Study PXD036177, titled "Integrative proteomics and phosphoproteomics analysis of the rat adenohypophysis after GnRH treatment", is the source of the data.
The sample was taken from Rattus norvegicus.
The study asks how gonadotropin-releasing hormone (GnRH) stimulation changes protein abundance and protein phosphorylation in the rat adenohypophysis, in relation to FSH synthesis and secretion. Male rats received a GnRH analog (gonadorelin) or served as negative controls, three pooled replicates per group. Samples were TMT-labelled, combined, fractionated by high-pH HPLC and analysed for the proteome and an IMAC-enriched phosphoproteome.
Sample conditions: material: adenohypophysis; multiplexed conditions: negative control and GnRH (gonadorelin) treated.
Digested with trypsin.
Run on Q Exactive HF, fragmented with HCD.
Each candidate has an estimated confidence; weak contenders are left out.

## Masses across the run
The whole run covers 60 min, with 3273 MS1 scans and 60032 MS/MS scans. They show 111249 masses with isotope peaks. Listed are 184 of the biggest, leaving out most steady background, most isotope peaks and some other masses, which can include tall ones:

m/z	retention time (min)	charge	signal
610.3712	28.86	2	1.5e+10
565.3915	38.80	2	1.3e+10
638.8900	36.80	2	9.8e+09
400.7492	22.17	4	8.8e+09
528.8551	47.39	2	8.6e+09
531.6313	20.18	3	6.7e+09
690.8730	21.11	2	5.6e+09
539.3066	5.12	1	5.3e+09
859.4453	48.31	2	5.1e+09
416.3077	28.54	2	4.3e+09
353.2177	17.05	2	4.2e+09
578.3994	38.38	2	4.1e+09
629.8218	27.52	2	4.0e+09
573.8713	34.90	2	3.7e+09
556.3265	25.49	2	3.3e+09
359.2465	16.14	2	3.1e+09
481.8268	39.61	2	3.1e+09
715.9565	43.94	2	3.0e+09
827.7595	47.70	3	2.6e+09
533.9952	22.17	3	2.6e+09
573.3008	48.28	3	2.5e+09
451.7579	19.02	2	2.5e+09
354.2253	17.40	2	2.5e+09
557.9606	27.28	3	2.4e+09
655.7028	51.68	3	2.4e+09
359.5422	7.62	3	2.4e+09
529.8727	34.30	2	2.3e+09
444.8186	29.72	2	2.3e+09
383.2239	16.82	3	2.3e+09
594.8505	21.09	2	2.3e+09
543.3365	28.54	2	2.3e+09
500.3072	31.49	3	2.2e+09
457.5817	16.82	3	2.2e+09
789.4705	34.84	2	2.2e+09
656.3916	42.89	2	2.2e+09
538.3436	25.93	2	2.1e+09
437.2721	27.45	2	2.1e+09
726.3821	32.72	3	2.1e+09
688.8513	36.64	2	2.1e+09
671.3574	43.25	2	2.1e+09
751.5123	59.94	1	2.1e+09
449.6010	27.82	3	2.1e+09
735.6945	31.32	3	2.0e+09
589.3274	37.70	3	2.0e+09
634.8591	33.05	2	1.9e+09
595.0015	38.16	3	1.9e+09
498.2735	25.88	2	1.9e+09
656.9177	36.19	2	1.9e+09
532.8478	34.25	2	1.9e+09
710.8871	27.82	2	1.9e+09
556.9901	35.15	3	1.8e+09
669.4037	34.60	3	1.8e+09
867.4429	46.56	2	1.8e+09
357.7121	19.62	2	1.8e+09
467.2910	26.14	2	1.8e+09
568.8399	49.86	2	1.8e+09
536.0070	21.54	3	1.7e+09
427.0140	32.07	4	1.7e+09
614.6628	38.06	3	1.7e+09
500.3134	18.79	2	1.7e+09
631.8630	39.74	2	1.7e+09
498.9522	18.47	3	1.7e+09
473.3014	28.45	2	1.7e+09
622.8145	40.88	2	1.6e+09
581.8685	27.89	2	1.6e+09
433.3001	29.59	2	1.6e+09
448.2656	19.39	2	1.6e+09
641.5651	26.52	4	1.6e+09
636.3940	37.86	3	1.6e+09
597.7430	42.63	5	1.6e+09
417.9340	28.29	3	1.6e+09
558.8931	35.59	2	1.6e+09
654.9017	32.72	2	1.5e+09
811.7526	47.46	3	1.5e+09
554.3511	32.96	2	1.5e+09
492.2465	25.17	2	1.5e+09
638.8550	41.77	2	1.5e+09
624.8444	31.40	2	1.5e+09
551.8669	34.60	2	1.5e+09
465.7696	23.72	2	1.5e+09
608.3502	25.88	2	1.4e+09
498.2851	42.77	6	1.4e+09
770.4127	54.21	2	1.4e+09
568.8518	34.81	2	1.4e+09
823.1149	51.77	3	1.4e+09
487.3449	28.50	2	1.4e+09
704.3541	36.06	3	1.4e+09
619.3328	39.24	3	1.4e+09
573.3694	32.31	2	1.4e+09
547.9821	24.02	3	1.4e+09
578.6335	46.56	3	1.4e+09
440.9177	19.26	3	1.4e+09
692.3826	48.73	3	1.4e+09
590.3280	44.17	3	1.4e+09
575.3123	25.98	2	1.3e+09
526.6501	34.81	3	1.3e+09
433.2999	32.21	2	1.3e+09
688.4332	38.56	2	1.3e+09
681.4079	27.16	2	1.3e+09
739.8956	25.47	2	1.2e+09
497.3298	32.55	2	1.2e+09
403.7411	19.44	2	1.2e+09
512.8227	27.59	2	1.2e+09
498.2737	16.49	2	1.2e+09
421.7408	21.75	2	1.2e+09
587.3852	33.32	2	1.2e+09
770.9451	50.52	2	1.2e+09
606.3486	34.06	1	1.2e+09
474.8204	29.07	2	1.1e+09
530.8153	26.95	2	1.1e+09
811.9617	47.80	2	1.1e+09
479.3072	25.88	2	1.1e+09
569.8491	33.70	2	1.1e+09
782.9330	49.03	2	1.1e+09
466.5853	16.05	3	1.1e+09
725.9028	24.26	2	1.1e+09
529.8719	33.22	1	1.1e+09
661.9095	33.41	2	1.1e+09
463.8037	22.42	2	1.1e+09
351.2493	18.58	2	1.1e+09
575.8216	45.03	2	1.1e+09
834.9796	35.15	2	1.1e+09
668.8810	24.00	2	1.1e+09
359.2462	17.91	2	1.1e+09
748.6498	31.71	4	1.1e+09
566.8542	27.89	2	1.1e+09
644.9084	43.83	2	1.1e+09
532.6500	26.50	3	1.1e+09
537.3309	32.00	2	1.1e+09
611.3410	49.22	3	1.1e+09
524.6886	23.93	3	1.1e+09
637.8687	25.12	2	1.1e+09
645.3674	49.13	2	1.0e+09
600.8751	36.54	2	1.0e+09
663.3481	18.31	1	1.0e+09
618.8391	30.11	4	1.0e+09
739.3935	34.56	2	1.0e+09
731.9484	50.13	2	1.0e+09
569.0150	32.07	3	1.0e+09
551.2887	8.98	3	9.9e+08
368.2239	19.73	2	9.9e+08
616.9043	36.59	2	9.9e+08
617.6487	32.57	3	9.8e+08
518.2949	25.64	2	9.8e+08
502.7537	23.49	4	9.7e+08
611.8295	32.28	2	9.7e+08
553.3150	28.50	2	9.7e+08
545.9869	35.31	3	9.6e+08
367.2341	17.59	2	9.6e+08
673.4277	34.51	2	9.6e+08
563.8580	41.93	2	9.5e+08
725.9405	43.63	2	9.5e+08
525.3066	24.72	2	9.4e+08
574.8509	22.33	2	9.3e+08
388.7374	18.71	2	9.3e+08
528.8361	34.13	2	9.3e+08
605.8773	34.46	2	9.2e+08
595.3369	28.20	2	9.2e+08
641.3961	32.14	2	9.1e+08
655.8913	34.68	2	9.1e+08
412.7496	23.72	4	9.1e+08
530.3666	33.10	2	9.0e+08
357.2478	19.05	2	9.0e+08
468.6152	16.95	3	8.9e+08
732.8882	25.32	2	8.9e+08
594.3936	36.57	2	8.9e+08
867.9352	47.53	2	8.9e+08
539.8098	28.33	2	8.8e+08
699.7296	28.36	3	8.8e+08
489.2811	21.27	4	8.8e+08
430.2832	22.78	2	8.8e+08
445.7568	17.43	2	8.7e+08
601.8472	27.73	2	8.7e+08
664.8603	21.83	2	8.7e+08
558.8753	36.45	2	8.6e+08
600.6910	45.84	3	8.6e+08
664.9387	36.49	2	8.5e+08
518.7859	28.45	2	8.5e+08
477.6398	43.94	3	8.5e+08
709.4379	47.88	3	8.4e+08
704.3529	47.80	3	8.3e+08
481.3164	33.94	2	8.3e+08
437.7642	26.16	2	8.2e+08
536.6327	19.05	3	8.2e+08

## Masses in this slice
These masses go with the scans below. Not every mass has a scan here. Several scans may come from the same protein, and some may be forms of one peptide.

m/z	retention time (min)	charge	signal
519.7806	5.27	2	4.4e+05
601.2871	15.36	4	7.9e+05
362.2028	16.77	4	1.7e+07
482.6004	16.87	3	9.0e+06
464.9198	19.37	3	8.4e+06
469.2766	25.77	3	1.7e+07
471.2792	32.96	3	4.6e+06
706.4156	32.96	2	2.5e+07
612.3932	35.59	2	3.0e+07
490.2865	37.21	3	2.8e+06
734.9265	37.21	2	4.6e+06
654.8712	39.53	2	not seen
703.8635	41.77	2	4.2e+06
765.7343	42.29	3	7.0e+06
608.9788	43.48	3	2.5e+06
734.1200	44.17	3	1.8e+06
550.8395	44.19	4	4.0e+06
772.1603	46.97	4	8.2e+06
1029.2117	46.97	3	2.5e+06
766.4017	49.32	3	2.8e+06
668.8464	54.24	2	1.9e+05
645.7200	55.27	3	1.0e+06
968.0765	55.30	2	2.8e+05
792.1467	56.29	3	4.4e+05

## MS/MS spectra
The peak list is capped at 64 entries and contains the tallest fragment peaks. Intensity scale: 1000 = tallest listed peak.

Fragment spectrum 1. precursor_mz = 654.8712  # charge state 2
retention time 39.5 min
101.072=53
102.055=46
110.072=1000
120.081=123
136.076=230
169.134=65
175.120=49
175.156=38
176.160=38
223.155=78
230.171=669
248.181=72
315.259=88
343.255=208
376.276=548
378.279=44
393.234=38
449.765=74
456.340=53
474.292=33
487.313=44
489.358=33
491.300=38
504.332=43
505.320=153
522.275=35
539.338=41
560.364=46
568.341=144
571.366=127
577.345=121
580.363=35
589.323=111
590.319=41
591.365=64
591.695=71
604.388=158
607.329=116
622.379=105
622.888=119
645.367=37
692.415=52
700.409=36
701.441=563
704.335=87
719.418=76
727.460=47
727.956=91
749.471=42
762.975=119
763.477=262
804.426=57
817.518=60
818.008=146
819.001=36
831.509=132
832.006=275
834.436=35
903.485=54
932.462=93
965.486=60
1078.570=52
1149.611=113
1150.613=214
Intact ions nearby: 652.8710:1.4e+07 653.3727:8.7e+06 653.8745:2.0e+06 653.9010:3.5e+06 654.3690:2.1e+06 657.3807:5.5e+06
Peptide: [TMT6plex]-LMDDLDK[TMT6plex] via the M+1 peak
Probability: 0.50
Competing matches: [TMT6plex]-LMDDIDK[TMT6plex] via the M+1 peak 0.50
The sequence fits with Ile and with Leu.
Protein: RCG58914 (Camsap3, A6KQ12)
Explained peaks, assuming the first: [(230.17, "whole tag"), (315.26, "a1"), (343.26, "b1"), (376.28, "y1"), (474.29, "b2"), (491.30, "y2"), (589.32, "b3"), (604.39, "y3"), (645.37, "p-H2O^2"), (719.42, "y4"), (834.44, "y5"), (932.46, "b6"), (965.49, "y6")]

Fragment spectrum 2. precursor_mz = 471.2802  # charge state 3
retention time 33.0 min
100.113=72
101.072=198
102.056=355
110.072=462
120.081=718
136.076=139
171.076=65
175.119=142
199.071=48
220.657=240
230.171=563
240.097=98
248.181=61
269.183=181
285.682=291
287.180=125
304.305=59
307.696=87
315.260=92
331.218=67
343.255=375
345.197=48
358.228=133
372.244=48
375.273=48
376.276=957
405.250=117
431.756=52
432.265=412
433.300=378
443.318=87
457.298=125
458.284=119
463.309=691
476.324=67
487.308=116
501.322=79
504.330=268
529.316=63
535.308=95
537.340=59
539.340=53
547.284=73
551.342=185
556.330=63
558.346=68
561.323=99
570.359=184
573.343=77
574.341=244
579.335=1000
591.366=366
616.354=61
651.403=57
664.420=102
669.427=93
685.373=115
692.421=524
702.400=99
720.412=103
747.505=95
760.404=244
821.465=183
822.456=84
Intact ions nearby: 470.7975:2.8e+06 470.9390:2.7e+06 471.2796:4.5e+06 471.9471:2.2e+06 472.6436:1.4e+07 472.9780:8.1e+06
Peptide: [TMT6plex]-TTFLEQSK[TMT6plex]
Probability: 0.99
Protein: ADP-ribosylation factor-related protein 1 (Arfrp1, Q63055)
Explained peaks: [(101.07, "Imm-Q"), (102.06, "Imm-E"), (120.08, "Imm-F"), (230.17, "whole tag"), (287.18, "y3-H2O^2"), (331.22, "b1"), (376.28, "y1"), (432.27, "b2"), (463.31, "y2"), (551.34, "a3"), (561.32, "b3-H2O"), (574.34, "y3-NH3"), (579.34, "b3"), (591.37, "y3"), (664.42, "a4"), (692.42, "b4"), (702.40, "y4-H2O"), (720.41, "y4"), (821.47, "b5")]

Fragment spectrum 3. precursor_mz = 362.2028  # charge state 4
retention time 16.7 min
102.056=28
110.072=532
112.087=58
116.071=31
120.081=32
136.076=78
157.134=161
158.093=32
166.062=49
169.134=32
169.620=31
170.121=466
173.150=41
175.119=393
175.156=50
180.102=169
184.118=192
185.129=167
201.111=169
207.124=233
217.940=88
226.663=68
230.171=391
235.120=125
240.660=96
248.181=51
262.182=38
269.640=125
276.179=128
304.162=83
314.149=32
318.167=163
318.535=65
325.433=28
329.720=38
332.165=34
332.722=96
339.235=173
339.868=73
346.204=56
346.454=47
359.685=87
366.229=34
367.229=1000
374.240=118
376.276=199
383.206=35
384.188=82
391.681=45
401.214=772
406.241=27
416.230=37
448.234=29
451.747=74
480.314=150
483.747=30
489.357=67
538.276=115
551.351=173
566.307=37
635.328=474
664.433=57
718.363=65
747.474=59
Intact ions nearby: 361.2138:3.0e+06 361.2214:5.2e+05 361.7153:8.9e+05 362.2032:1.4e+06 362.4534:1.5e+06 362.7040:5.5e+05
Peptide: [TMT6plex]-HLALM[Oxidation]PHPER
Probability: 0.99
Protein: Phosphoribosylformylglycinamidine synthase (Pfas, D4AB17)
Explained peaks: [(102.06, "Imm-E"), (110.07, "Imm-H"), (112.09, "Imm-R-NH3"), (157.13, "internal LA-CO"), (158.09, "y1-NH3"), (175.12, "y1"), (184.12, "b1^2"), (185.13, "internal LA"), (201.11, "y3^2"), (207.12, "internal PH-CO"), (230.17, "whole tag"), (235.12, "internal PH"), (240.66, "b2^2"), (269.64, "y4^2"), (276.18, "b3^2"), (304.16, "y2"), (318.17, "y5^2"), (332.17, "internal ALM[Oxidation]"), (332.72, "b4^2"), (339.24, "a1"), (346.20, "p-CH4SO^4"), (346.45, "p-CH4SO^4 M+1"), (359.69, "y6-CH4SO^2"), (367.23, "b1"), (383.21, "y3-H2O"), (384.19, "y3-NH3"), (391.68, "y6^2"), (401.21, "y3"), (406.24, "b5^2"), (451.75, "y8-CH4SO^2"), (480.31, "b2"), (483.75, "y8^2"), (538.28, "y4"), (551.35, "b3"), (635.33, "y5"), (664.43, "b4"), (718.36, "y6-CH4SO"), (747.47, "b5-CH4SO")]

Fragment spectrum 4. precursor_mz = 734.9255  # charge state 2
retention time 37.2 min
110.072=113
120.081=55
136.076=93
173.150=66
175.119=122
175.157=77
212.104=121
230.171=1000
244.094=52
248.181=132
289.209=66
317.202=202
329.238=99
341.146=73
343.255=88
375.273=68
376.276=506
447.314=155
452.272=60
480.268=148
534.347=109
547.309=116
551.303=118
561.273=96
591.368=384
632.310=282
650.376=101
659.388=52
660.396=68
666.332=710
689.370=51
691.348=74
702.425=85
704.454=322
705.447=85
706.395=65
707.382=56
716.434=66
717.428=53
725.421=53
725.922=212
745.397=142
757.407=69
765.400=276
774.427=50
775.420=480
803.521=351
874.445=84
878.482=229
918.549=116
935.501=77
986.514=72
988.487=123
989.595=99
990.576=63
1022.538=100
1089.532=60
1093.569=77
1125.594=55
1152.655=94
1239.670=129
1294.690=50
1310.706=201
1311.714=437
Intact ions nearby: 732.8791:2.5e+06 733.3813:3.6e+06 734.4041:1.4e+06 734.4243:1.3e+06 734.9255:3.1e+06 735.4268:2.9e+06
Peptide: [TMT6plex]-SYADVLGSAK[TMT6plex]
Probability: 0.99
Protein: Phosphoribosylformylglycinamidine synthase (Pfas, D4AB17)
Explained peaks: [(136.08, "Imm-Y"), (230.17, "whole tag"), (289.21, "a1"), (317.20, "b1"), (376.28, "y1"), (447.31, "y2"), (452.27, "a2"), (480.27, "b2"), (534.35, "y3"), (551.30, "b3"), (591.37, "y4"), (666.33, "b4"), (704.45, "y5"), (725.92, "p-H2O^2"), (765.40, "b5"), (803.52, "y6"), (878.48, "b6"), (918.55, "y7"), (935.50, "b7"), (989.60, "y8"), (1022.54, "b8"), (1093.57, "b9"), (1152.66, "y9")]

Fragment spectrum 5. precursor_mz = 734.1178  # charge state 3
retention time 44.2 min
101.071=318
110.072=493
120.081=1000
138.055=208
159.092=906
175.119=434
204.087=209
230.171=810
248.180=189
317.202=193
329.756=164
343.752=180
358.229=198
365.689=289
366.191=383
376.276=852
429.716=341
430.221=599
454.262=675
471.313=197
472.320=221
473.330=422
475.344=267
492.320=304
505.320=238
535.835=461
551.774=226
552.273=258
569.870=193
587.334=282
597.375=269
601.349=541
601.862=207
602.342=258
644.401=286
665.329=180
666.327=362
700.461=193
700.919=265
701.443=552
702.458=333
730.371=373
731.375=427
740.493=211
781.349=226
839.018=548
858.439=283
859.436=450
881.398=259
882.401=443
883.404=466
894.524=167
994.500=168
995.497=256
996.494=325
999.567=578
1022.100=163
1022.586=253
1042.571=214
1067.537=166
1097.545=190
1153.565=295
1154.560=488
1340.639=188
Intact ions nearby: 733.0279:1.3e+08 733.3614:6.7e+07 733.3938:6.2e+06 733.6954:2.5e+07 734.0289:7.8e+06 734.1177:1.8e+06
Peptide: [TMT6plex]-K[TMT6plex]VQLEHLEFLEK[TMT6plex]
Probability: 0.65
Competing matches: [TMT6plex]-QLRLRVC[Carbamidomethyl]VLSELQK[TMT6plex] 0.10
The evidence is split between these peptides.
Protein: 1-phosphatidylinositol 4,5-bisphosphate phosphodiesterase beta-4 (Plcb4, Q9QW07), if the peptide is right
Explained peaks, assuming the first: [(101.07, "Imm-Q"), (110.07, "Imm-H"), (120.08, "Imm-F"), (230.17, "whole tag"), (343.75, "b2^2"), (376.28, "y1"), (505.32, "y2"), (597.38, "b6^2"), (894.52, "y5")]

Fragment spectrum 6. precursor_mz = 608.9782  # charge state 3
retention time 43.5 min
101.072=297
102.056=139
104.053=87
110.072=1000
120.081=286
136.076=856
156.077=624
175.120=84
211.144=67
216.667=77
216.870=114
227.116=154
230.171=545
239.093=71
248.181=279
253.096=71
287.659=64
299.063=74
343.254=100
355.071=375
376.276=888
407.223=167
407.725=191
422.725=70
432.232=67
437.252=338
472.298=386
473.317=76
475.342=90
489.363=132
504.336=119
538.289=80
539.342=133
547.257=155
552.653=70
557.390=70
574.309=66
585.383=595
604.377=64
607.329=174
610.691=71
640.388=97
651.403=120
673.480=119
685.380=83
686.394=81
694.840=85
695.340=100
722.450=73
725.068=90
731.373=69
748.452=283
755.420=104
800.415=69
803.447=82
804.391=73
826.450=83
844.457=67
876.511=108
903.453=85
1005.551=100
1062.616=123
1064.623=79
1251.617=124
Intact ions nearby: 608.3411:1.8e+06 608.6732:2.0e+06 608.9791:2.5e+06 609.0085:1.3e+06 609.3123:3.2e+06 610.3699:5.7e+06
Peptide: [TMT6plex]-LELYQEMDHPLAH
Probability: 0.99
Protein: 1-phosphatidylinositol 4,5-bisphosphate phosphodiesterase beta-4 (Plcb4, Q9QW07)
Explained peaks: [(101.07, "Imm-Q"), (102.06, "Imm-E"), (104.05, "Imm-M"), (110.07, "Imm-H"), (136.08, "Imm-Y"), (156.08, "y1"), (211.14, "internal PL"), (227.12, "y2"), (230.17, "whole tag"), (253.10, "internal DH"), (287.66, "y5^2"), (343.25, "b1"), (437.25, "y4"), (472.30, "b2"), (557.39, "a3"), (574.31, "y5"), (585.38, "b3"), (694.84, "b9^2"), (695.34, "b9^2 M+1"), (748.45, "b4"), (876.51, "b5"), (1005.55, "b6"), (1251.62, "b8")]

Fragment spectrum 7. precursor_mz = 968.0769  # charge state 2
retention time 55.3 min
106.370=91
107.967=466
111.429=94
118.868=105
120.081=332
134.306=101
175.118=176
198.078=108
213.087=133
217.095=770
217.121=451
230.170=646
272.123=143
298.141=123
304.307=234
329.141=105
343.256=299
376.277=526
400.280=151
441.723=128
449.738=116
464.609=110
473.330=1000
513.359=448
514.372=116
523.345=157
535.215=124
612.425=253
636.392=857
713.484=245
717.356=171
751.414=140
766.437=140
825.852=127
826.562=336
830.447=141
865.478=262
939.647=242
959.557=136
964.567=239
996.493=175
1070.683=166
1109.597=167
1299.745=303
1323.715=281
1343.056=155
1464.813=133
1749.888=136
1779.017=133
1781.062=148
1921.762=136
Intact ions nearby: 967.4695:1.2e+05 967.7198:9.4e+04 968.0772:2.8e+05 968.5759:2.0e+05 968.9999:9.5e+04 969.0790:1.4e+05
Peptide: [TMT6plex]-IGIVTILMNDYPK[TMT6plex]
Probability: 0.99
Protein: Signal peptidase complex catalytic subunit SEC11A (Sec11a, P42667)
Explained peaks: [(230.17, "whole tag"), (343.26, "b1"), (376.28, "y1"), (400.28, "b2"), (473.33, "y2"), (513.36, "b3"), (612.43, "b4"), (636.39, "y3"), (713.48, "b5"), (751.41, "y4"), (826.56, "b6"), (865.48, "y5"), (939.65, "b7"), (959.56, "p-NH3^2"), (996.49, "y6"), (1070.68, "b8"), (1109.60, "y7"), (1299.75, "b10"), (1323.72, "y9")]

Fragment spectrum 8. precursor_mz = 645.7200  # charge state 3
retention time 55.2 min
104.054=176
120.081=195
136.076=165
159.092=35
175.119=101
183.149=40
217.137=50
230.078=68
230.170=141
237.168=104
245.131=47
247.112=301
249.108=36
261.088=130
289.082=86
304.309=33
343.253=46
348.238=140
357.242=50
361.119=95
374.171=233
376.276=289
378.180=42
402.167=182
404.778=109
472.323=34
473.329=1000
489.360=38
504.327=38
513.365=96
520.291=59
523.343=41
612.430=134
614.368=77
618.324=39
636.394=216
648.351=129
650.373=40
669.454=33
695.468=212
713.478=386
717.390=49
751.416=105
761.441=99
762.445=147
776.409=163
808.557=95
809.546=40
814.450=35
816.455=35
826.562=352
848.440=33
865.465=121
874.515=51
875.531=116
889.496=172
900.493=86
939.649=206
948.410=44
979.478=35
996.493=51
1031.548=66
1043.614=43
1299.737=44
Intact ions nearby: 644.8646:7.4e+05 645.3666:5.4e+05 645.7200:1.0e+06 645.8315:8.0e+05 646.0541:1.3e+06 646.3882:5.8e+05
Same neutral mass as scan 7, in a different charge state and at about the same time. Recurring here: scan 7's b7, b10, y1, y2, y3, y4, y5 and y6.
Peptide: [TMT6plex]-IGIVTILMNDYPK[TMT6plex]
Probability: 0.99
Protein: Signal peptidase complex catalytic subunit SEC11A (Sec11a, P42667)
Explained peaks: [(104.05, "Imm-M"), (136.08, "Imm-Y"), (217.14, "internal LM-CO"), (230.08, "internal ND"), (230.17, "whole tag"), (237.17, "y2^2"), (245.13, "internal LM"), (343.25, "b1"), (361.12, "internal MND"), (376.28, "y1"), (473.33, "y2"), (513.37, "b3"), (612.43, "b4"), (636.39, "y3"), (695.47, "b5-H2O"), (713.48, "b5"), (751.42, "y4"), (808.56, "b6-H2O"), (826.56, "b6"), (848.44, "y5-NH3"), (865.47, "y5"), (939.65, "b7"), (979.48, "y6-NH3"), (996.49, "y6"), (1299.74, "b10")]

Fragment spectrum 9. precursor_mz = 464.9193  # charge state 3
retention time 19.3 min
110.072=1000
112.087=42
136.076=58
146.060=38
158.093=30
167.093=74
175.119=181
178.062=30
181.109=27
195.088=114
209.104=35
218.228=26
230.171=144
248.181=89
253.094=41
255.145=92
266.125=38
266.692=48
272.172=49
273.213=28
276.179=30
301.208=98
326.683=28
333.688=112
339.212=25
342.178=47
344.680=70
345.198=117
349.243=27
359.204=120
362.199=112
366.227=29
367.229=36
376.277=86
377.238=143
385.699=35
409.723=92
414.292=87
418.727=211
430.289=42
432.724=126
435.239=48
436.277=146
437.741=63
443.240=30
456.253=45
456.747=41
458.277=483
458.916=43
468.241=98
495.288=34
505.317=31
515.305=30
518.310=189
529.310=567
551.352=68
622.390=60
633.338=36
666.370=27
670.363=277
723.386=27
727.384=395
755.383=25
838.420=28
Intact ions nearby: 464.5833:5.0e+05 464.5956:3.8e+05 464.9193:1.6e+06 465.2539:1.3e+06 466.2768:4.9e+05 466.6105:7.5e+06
Peptide: [TMT6plex]-DLPDGHAVSPR
Probability: 0.99
Protein: RCG58914 (Camsap3, A6KQ12)
Explained peaks: [(110.07, "Imm-H"), (112.09, "Imm-R-NH3"), (158.09, "y1-NH3"), (167.09, "internal GH-CO"), (175.12, "y1"), (181.11, "internal HA-CO"), (195.09, "internal GH"), (209.10, "internal HA"), (230.17, "whole tag"), (255.15, "y2-NH3"), (266.13, "internal GHA"), (272.17, "y2"), (333.69, "y6^2"), (342.18, "y3-NH3"), (345.20, "b1"), (359.20, "y3"), (362.20, "y7^2"), (430.29, "a2"), (432.72, "b6^2"), (458.28, "b2"), (458.92, "p-H2O^3"), (468.24, "b7^2"), (529.31, "y5"), (666.37, "y6"), (670.36, "b4"), (723.39, "y7"), (727.38, "b5"), (838.42, "y8")]

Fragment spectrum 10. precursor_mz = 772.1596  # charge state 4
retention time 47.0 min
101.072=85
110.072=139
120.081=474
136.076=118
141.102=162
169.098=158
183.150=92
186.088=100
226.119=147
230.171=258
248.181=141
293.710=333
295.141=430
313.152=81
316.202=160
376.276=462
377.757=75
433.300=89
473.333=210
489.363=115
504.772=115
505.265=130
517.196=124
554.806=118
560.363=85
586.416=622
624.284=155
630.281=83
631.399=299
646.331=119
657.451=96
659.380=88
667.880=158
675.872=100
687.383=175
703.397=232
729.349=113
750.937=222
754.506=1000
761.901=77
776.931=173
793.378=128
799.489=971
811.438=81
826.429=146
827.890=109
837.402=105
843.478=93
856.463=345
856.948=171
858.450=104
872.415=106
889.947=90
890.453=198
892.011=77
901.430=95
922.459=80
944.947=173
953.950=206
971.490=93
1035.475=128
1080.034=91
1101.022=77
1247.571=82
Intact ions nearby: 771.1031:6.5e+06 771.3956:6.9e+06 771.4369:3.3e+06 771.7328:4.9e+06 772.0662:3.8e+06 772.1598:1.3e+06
Peptide: [TMT6plex]-M[Oxidation]TEQHYPDPIQSFSPQSIPAPLK[TMT6plex]
Probability: 0.99
Protein: Phosphoribosylformylglycinamidine synthase (Pfas, D4AB17)
Explained peaks: [(101.07, "Imm-Q"), (110.07, "Imm-H"), (120.08, "Imm-F"), (136.08, "Imm-Y"), (141.10, "internal PA-CO"), (169.10, "internal PA"), (226.12, "internal PQ"), (230.17, "whole tag"), (293.71, "y3^2"), (295.14, "internal SPQ-H2O"), (313.15, "internal SPQ"), (376.28, "y1"), (377.76, "y5^2"), (489.36, "y2"), (586.42, "y3"), (624.28, "b8^2"), (657.45, "y4"), (729.35, "b10^2"), (750.94, "y12^2"), (754.51, "y5"), (793.38, "b11^2"), (827.89, "b12-H2O^2"), (872.42, "b5"), (901.43, "b13-H2O^2"), (944.95, "b14-H2O^2"), (953.95, "b14^2"), (1035.48, "b6"), (1101.02, "b17-H2O^2"), (1247.57, "b8")]

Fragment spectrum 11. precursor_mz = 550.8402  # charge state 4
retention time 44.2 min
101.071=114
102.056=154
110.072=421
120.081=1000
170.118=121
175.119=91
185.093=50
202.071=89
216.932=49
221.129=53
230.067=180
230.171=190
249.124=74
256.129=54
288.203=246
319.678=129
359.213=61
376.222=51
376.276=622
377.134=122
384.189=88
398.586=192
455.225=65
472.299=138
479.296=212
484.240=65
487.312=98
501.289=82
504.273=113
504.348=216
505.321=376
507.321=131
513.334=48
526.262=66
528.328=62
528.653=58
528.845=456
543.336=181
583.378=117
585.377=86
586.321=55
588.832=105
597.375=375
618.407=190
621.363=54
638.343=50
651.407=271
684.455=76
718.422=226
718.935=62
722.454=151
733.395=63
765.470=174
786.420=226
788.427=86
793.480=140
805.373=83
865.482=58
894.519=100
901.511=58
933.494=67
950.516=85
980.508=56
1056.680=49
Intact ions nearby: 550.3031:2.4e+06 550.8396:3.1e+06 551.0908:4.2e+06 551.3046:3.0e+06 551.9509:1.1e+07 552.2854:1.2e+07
Peptide: [TMT6plex]-K[TMT6plex]VQLEHLEFLEK[TMT6plex]
Probability: 0.99
Protein: 1-phosphatidylinositol 4,5-bisphosphate phosphodiesterase beta-4 (Plcb4, Q9QW07)
Explained peaks: [(101.07, "Imm-Q"), (102.06, "Imm-E"), (110.07, "Imm-H"), (120.08, "Imm-F"), (230.17, "whole tag"), (376.28, "y1"), (398.59, "b6^3"), (479.30, "b8^3"), (487.31, "y2-H2O"), (505.32, "y2"), (528.85, "b5^2"), (597.38, "b6^2"), (618.41, "y3"), (765.47, "y4"), (894.52, "y5"), (1056.68, "b5")]

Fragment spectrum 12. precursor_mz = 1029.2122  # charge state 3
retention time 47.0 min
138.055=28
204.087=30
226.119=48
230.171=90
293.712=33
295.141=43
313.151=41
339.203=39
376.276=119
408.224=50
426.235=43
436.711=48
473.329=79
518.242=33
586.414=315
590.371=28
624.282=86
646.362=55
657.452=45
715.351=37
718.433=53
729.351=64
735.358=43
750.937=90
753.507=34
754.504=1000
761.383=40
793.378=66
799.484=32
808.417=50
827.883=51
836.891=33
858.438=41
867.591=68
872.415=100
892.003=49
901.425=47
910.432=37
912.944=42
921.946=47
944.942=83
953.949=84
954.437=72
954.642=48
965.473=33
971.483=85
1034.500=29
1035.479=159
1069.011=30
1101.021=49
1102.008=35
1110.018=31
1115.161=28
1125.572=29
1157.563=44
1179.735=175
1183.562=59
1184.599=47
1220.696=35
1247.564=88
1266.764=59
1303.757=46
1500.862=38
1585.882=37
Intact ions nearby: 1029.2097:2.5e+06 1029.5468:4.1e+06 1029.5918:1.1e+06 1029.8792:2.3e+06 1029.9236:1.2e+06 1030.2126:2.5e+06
The same neutral mass as scan 10, at another charge and at about the same time. The peaks in common include that scan's b11^2, b14^2, y1, y3, y3^2, y4, y5 and y12^2.
Peptide: [TMT6plex]-M[Oxidation]TEQHYPDPIQSFSPQSIPAPLK[TMT6plex]
Probability: 0.99
Protein: Phosphoribosylformylglycinamidine synthase (Pfas, D4AB17)
Explained peaks: [(226.12, "internal PQ"), (230.17, "whole tag"), (293.71, "y3^2"), (295.14, "internal SPQ-H2O"), (313.15, "internal SPQ"), (339.20, "internal PIQ"), (376.28, "y1"), (426.24, "internal PIQS"), (436.71, "b5^2"), (518.24, "b6^2"), (586.41, "y3"), (590.37, "y9^2"), (624.28, "b8^2"), (657.45, "y4"), (729.35, "b10^2"), (735.36, "b4"), (750.94, "y12^2"), (754.50, "y5"), (793.38, "b11^2"), (808.42, "b5-CH4SO"), (836.89, "b12^2"), (867.59, "y6"), (872.42, "b5"), (901.43, "b13-H2O^2"), (910.43, "b13^2"), (944.94, "b14-H2O^2"), (953.95, "b14^2"), (971.48, "b6-CH4SO"), (1035.48, "b6"), (1101.02, "b17-H2O^2"), (1110.02, "b17^2"), (1157.56, "b18-H2O^2"), (1179.74, "y9"), (1183.56, "b8-CH4SO"), (1247.56, "b8"), (1266.76, "y10"), (1500.86, "y12")]

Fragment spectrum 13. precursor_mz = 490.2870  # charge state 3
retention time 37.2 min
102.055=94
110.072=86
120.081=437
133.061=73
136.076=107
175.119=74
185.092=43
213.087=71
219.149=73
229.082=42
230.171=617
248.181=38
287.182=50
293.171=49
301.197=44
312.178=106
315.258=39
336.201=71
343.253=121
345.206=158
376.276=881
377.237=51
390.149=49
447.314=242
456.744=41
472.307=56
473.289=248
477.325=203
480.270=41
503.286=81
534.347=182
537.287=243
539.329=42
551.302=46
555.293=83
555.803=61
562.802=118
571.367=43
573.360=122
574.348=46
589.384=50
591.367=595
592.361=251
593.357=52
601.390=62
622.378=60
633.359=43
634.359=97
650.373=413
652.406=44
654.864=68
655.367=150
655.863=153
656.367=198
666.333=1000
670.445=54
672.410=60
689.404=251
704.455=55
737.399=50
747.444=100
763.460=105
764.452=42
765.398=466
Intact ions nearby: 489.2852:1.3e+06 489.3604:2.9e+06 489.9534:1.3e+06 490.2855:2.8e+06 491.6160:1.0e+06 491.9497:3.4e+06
The same neutral mass as scan 4, in a different charge state and at about the same time. The peaks in common include that scan's b3, b4, b5, y1, y2, y3, y4 and y5.
Peptide: [TMT6plex]-SYADVLGSAK[TMT6plex]
Probability: 0.99
Protein: Phosphoribosylformylglycinamidine synthase (Pfas, D4AB17)
Explained peaks: [(136.08, "Imm-Y"), (230.17, "whole tag"), (287.18, "y4-H2O^2"), (376.28, "y1"), (447.31, "y2"), (480.27, "b2"), (534.35, "y3"), (551.30, "b3"), (573.36, "y4-H2O"), (574.35, "y4-NH3"), (591.37, "y4"), (666.33, "b4"), (704.46, "y5"), (765.40, "b5")]

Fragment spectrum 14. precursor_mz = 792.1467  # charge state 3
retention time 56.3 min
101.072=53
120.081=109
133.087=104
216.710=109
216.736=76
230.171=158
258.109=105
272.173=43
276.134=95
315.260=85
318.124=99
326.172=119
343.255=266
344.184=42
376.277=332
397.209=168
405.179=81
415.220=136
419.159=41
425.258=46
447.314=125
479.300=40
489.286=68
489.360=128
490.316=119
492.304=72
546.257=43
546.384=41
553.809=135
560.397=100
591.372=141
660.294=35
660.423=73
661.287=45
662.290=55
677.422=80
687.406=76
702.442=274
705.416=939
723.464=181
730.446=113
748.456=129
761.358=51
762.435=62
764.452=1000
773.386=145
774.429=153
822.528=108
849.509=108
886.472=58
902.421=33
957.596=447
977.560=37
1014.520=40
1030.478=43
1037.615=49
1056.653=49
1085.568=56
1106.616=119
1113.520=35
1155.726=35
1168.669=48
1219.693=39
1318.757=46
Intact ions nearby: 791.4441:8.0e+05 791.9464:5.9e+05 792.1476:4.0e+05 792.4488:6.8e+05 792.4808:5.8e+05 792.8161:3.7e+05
Peptide: [TMT6plex]-YVPIFQEIVVPSLNVAK[TMT6plex]
Probability: 0.99
Protein: Exocyst complex component 3 (Exoc3, Q62825)
Explained peaks: [(101.07, "Imm-Q"), (120.08, "Imm-F"), (230.17, "whole tag"), (376.28, "y1"), (405.18, "internal FQE"), (447.31, "y2"), (479.30, "y7^2"), (492.30, "b2"), (546.38, "y3"), (660.42, "y4"), (702.44, "b4"), (849.51, "b5"), (957.60, "y7"), (977.56, "b6"), (1056.65, "y8"), (1106.62, "b7"), (1155.73, "y9"), (1219.69, "b8"), (1318.76, "b9")]

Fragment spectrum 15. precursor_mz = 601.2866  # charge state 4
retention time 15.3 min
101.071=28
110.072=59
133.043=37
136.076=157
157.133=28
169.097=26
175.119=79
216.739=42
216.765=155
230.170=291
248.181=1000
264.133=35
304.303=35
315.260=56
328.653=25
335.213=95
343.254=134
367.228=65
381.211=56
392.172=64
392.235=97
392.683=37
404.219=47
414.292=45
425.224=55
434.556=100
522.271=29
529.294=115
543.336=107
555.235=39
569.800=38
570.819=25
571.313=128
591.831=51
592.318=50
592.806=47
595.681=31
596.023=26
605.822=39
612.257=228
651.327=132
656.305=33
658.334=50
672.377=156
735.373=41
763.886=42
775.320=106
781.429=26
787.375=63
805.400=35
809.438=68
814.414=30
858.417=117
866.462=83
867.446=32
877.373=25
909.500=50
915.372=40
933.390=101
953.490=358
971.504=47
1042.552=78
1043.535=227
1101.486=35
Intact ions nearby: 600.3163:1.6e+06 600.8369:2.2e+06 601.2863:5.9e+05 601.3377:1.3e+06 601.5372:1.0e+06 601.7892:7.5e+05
Peptide: [TMT6plex]-HC[Carbamidomethyl]EQK[TMT6plex]C[Carbamidomethyl]PAGTYGYGC[Carbamidomethyl]R
Probability: 0.99
Protein: Multiple epidermal growth factor-like domains protein 10 (Megf10, F1MAP4)
Explained peaks: [(101.07, "Imm-Q"), (110.07, "Imm-H"), (133.04, "Imm-C(cam)"), (136.08, "Imm-Y"), (175.12, "y1"), (230.17, "whole tag"), (264.13, "b2^2"), (328.65, "b3^2"), (367.23, "b1"), (381.21, "b5^3"), (392.17, "y3"), (392.68, "b4^2"), (434.56, "b6^3"), (555.24, "y4"), (571.31, "b5^2"), (612.26, "y5"), (651.33, "b6^2"), (656.31, "b3"), (735.37, "b8^2"), (763.89, "b9^2"), (775.32, "y6"), (805.40, "b10-H2O^2"), (814.41, "b10^2"), (915.37, "y8-H2O"), (933.39, "y8"), (1101.49, "y10")]

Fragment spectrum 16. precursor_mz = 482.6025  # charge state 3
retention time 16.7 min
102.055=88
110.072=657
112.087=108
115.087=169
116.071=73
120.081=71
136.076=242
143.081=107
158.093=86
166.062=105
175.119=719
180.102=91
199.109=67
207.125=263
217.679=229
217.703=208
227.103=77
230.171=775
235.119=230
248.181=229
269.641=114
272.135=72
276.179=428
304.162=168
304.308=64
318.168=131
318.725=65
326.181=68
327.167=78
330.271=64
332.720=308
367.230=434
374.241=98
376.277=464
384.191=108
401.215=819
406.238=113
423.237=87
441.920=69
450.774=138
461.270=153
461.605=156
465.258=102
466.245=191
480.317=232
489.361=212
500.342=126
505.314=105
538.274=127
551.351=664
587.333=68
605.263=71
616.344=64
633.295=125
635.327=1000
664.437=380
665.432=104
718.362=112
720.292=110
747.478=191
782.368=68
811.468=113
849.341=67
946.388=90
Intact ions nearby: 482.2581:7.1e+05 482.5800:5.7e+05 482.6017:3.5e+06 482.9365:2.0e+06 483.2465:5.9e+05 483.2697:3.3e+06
Same neutral mass as scan 3, at another charge and at about the same time. Recurring here: that scan's b5^2, y1, y2, y3, y4, y4^2, y5 and y5^2.
Peptide: [TMT6plex]-HLALM[Oxidation]PHPER
Probability: 0.99
Protein: Phosphoribosylformylglycinamidine synthase (Pfas, D4AB17)
Explained peaks: [(102.06, "Imm-E"), (110.07, "Imm-H"), (112.09, "Imm-R-NH3"), (158.09, "y1-NH3"), (175.12, "y1"), (199.11, "internal PE-CO"), (207.13, "internal PH-CO"), (227.10, "internal PE"), (230.17, "whole tag"), (235.12, "internal PH"), (269.64, "y4^2"), (276.18, "b3^2"), (304.16, "y2"), (318.17, "y5^2"), (332.72, "b4^2"), (367.23, "b1"), (384.19, "y3-NH3"), (401.22, "y3"), (406.24, "b5^2"), (461.27, "p-CH4SO^3"), (461.61, "p-CH4SO^3 M+1"), (480.32, "b2"), (538.27, "y4"), (551.35, "b3"), (635.33, "y5"), (664.44, "b4"), (718.36, "y6-CH4SO"), (747.48, "b5-CH4SO"), (782.37, "y6"), (811.47, "b5")]

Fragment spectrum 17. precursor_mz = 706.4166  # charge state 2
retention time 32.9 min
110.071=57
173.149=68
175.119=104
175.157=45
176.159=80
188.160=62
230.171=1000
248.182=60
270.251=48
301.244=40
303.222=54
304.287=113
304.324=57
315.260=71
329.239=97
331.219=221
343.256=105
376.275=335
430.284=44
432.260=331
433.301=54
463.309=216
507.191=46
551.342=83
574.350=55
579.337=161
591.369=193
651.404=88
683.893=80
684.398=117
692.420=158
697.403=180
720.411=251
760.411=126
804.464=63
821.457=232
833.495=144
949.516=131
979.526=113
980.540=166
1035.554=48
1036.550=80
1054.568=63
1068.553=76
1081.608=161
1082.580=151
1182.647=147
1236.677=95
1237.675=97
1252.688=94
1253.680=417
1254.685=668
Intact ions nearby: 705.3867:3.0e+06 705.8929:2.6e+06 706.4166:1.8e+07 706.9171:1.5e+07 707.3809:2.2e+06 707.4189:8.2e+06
The same neutral mass as scan 2, in a different charge state and at about the same time. Recurring here: that scan's b2, b3, b4, b5, y1, y2, y3 and y4.
Peptide: [TMT6plex]-TTFLEQSK[TMT6plex]
Probability: 0.99
Protein: ADP-ribosylation factor-related protein 1 (Arfrp1, Q63055)
Explained peaks: [(230.17, "whole tag"), (303.22, "a1"), (331.22, "b1"), (376.28, "y1"), (432.26, "b2"), (463.31, "y2"), (551.34, "a3"), (574.35, "y3-NH3"), (579.34, "b3"), (591.37, "y3"), (692.42, "b4"), (697.40, "p-H2O^2"), (720.41, "y4"), (821.46, "b5"), (833.50, "y5"), (949.52, "b6"), (1036.55, "b7"), (1081.61, "y7")]

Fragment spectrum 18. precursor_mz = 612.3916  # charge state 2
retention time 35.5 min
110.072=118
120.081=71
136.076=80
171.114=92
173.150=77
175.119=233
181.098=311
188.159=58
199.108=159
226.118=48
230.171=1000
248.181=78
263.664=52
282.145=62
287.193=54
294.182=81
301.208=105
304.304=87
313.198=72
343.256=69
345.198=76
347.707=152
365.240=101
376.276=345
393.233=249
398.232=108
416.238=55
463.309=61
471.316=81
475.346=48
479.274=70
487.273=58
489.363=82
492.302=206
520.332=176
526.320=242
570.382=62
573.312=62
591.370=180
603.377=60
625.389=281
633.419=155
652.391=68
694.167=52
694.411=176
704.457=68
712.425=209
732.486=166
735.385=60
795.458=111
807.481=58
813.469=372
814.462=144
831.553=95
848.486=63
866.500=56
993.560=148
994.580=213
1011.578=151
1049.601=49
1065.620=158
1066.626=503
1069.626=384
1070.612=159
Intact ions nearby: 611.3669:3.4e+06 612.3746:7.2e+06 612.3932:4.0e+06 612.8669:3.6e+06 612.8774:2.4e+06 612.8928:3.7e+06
Peptide: [TMT6plex]-YVVLGSK[TMT6plex]
Probability: 0.99
Protein: N-terminal amino-acid N(alpha)-acetyltransferase NatA (Txnl4a, A0A0G2K7P4)
Explained peaks: [(136.08, "Imm-Y"), (230.17, "whole tag"), (365.24, "a1"), (376.28, "y1"), (393.23, "b1"), (463.31, "y2"), (492.30, "b2"), (520.33, "y3"), (591.37, "b3"), (633.42, "y4"), (704.46, "b4"), (732.49, "y5"), (831.55, "y6")]

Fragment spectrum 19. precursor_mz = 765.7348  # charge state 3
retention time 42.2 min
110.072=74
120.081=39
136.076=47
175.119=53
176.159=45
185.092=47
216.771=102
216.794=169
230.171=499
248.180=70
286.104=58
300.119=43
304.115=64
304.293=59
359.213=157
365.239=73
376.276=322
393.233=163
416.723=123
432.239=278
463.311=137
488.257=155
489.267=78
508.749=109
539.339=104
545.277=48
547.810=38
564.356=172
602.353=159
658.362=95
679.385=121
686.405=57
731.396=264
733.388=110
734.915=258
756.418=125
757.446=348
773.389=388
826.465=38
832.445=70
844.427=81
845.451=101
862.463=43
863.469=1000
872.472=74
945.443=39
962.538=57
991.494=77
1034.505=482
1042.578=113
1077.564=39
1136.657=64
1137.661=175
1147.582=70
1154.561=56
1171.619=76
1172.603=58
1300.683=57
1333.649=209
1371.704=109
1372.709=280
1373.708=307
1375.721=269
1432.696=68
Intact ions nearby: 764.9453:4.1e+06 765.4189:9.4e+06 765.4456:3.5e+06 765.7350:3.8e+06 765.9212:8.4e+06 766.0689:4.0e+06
Peptide: [TMT6plex]-AMGIETSDIADVPSDTSK[TMT6plex]
Probability: 0.99
Protein: 1-phosphatidylinositol 4,5-bisphosphate phosphodiesterase beta-4 (Plcb4, Q9QW07)
Explained peaks: [(230.17, "whole tag"), (286.10, "internal TSD-H2O"), (300.12, "internal PSD"), (304.12, "internal TSD"), (376.28, "y1"), (463.31, "y2"), (489.27, "b3"), (564.36, "y3"), (602.35, "b4"), (679.39, "y4"), (731.40, "b5"), (832.45, "b6"), (845.45, "y6-H2O"), (863.47, "y6"), (962.54, "y7"), (1034.51, "b8"), (1077.56, "y8"), (1147.58, "b9"), (1333.65, "b11")]

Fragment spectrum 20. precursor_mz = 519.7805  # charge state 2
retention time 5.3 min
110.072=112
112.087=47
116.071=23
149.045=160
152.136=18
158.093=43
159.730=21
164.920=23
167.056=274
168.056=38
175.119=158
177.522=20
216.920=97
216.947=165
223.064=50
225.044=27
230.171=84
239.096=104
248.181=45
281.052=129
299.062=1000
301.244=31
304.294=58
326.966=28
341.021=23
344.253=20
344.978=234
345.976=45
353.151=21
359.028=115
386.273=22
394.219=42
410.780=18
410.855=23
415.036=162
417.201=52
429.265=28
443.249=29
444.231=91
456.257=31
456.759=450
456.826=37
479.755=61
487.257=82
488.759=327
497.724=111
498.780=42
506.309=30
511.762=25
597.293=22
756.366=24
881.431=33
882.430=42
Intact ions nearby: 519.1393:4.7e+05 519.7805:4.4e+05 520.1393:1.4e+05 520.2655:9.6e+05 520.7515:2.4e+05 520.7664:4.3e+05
Peptide: none found

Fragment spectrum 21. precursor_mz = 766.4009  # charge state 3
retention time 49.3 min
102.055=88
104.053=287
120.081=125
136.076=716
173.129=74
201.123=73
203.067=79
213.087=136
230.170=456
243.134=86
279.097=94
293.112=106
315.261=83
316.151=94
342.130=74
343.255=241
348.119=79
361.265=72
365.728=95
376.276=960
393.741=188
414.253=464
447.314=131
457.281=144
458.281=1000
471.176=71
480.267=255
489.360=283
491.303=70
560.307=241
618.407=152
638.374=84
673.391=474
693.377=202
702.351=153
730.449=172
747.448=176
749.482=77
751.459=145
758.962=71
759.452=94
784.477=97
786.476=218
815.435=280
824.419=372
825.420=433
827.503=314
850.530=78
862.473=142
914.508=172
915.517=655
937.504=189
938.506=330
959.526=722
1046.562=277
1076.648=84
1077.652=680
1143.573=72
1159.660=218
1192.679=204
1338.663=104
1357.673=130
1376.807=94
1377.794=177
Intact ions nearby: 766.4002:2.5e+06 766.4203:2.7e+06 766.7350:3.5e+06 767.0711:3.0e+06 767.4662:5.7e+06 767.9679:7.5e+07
Peptide: [TMT6plex]-AMQIIEMYEPDEELK[TMT6plex]
Probability: 0.99
Protein: 1-phosphatidylinositol 4,5-bisphosphate phosphodiesterase beta-4 (Plcb4, Q9QW07)
Explained peaks: [(102.06, "Imm-E"), (104.05, "Imm-M"), (136.08, "Imm-Y"), (230.17, "whole tag"), (342.13, "internal EPD"), (376.28, "y1"), (471.18, "internal EPDE"), (480.27, "y6^2"), (489.36, "y2"), (560.31, "b3"), (618.41, "y3"), (673.39, "b4"), (747.45, "y4"), (786.48, "b5"), (862.47, "y5"), (915.52, "b6"), (959.53, "y6"), (1046.56, "b7"), (1338.66, "b9")]

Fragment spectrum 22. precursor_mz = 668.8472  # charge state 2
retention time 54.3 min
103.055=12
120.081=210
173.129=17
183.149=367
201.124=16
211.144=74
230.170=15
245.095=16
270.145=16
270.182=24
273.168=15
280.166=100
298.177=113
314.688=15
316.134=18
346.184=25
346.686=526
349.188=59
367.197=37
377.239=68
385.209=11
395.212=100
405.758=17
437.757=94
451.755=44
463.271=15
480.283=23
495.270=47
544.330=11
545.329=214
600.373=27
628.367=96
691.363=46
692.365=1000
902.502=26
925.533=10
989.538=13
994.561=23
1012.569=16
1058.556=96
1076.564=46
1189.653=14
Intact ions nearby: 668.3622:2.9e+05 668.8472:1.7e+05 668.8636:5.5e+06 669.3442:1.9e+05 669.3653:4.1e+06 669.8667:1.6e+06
Peptide: no peptide assigned

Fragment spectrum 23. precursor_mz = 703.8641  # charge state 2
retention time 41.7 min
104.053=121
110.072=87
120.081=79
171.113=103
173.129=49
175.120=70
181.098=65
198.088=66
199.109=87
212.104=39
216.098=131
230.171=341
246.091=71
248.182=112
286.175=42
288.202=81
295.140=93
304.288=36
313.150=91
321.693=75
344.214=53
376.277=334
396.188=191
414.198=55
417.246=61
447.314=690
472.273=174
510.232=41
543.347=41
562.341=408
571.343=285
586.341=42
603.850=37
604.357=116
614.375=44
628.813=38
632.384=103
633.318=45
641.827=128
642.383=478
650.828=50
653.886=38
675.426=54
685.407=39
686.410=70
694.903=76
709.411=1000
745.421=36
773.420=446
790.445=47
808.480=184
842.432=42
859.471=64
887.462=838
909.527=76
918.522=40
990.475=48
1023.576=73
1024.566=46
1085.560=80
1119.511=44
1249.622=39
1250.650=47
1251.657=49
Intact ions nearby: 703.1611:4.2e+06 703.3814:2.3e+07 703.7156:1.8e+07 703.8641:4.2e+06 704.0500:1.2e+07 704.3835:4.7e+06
Peptide: [TMT6plex]-DLSQMADELR
Probability: 0.65
Competing matches: [TMT6plex]-DLAQM[Oxidation]ADELR 0.25
The evidence is split between these peptides.
Protein: N-terminal amino-acid N(alpha)-acetyltransferase NatA (Txnl4a, A0A0G2K7P4), if the peptide is right
Explained peaks, assuming the first: [(104.05, "Imm-M"), (175.12, "y1"), (230.17, "whole tag"), (288.20, "y2"), (417.25, "y3"), (990.48, "b7"), (1119.51, "b8")]

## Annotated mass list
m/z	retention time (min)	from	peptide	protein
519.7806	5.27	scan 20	unknown	-
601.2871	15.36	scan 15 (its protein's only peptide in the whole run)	[TMT6plex]-HC[Carbamidomethyl]EQK[TMT6plex]C[Carbamidomethyl]PAGTYGYGC[Carbamidomethyl]R	Megf10 (rests on one peptide)
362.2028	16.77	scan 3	[TMT6plex]-HLALM[Oxidation]PHPER	Pfas
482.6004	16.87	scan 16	[TMT6plex]-HLALM[Oxidation]PHPER	Pfas
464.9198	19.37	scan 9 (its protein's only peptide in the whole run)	[TMT6plex]-DLPDGHAVSPR	Camsap3 (rests on one peptide)
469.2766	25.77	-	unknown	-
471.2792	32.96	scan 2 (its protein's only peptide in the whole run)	[TMT6plex]-TTFLEQSK[TMT6plex]	Arfrp1 (rests on one peptide)
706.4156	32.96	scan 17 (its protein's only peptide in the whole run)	[TMT6plex]-TTFLEQSK[TMT6plex]	Arfrp1 (rests on one peptide)
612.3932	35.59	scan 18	[TMT6plex]-YVVLGSK[TMT6plex]	Txnl4a
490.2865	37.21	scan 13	[TMT6plex]-SYADVLGSAK[TMT6plex]	Pfas
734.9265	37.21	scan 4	[TMT6plex]-SYADVLGSAK[TMT6plex]	Pfas
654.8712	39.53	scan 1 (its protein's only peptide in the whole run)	[TMT6plex]-LMDDLDK[TMT6plex] via the M+1 peak (I or L uncertain)	Camsap3 (rests on one peptide)
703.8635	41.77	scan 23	[TMT6plex]-DLSQMADELR (uncertain)	Txnl4a, if the peptide is right
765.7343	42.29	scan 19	[TMT6plex]-AMGIETSDIADVPSDTSK[TMT6plex]	Plcb4
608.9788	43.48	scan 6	[TMT6plex]-LELYQEMDHPLAH	Plcb4
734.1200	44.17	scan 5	[TMT6plex]-K[TMT6plex]VQLEHLEFLEK[TMT6plex] (uncertain)	Plcb4, if the peptide is right
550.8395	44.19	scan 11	[TMT6plex]-K[TMT6plex]VQLEHLEFLEK[TMT6plex]	Plcb4
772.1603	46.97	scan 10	[TMT6plex]-M[Oxidation]TEQHYPDPIQSFSPQSIPAPLK[TMT6plex]	Pfas
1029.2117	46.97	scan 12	[TMT6plex]-M[Oxidation]TEQHYPDPIQSFSPQSIPAPLK[TMT6plex]	Pfas
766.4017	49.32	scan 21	[TMT6plex]-AMQIIEMYEPDEELK[TMT6plex]	Plcb4
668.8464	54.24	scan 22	unknown	-
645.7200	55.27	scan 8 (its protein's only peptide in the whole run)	[TMT6plex]-IGIVTILMNDYPK[TMT6plex]	Sec11a (rests on one peptide)
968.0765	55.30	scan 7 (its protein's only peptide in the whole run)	[TMT6plex]-IGIVTILMNDYPK[TMT6plex]	Sec11a (rests on one peptide)
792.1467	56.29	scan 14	[TMT6plex]-YVPIFQEIVVPSLNVAK[TMT6plex]	Exoc3

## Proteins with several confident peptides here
- Scans 1 and 9: 2 peptides of RCG58914 (Camsap3, A6KQ12). These scans cover residues 342-352 and 1010-1016 of its 1269 residues.
- Scans 3, 4, 10, 12, 13 and 16: 3 peptides of Phosphoribosylformylglycinamidine synthase (Pfas, D4AB17). These scans cover residues 149-171, 1117-1126 and 1290-1299 of its 1337 residues.
- Scans 6, 11, 19 and 21: 4 peptides of 1-phosphatidylinositol 4,5-bisphosphate phosphodiesterase beta-4 (Plcb4, Q9QW07). These scans cover residues 268-282, 309-321, 854-871 and 1138-1149 of its 1175 residues. Scan 5 may belong here too.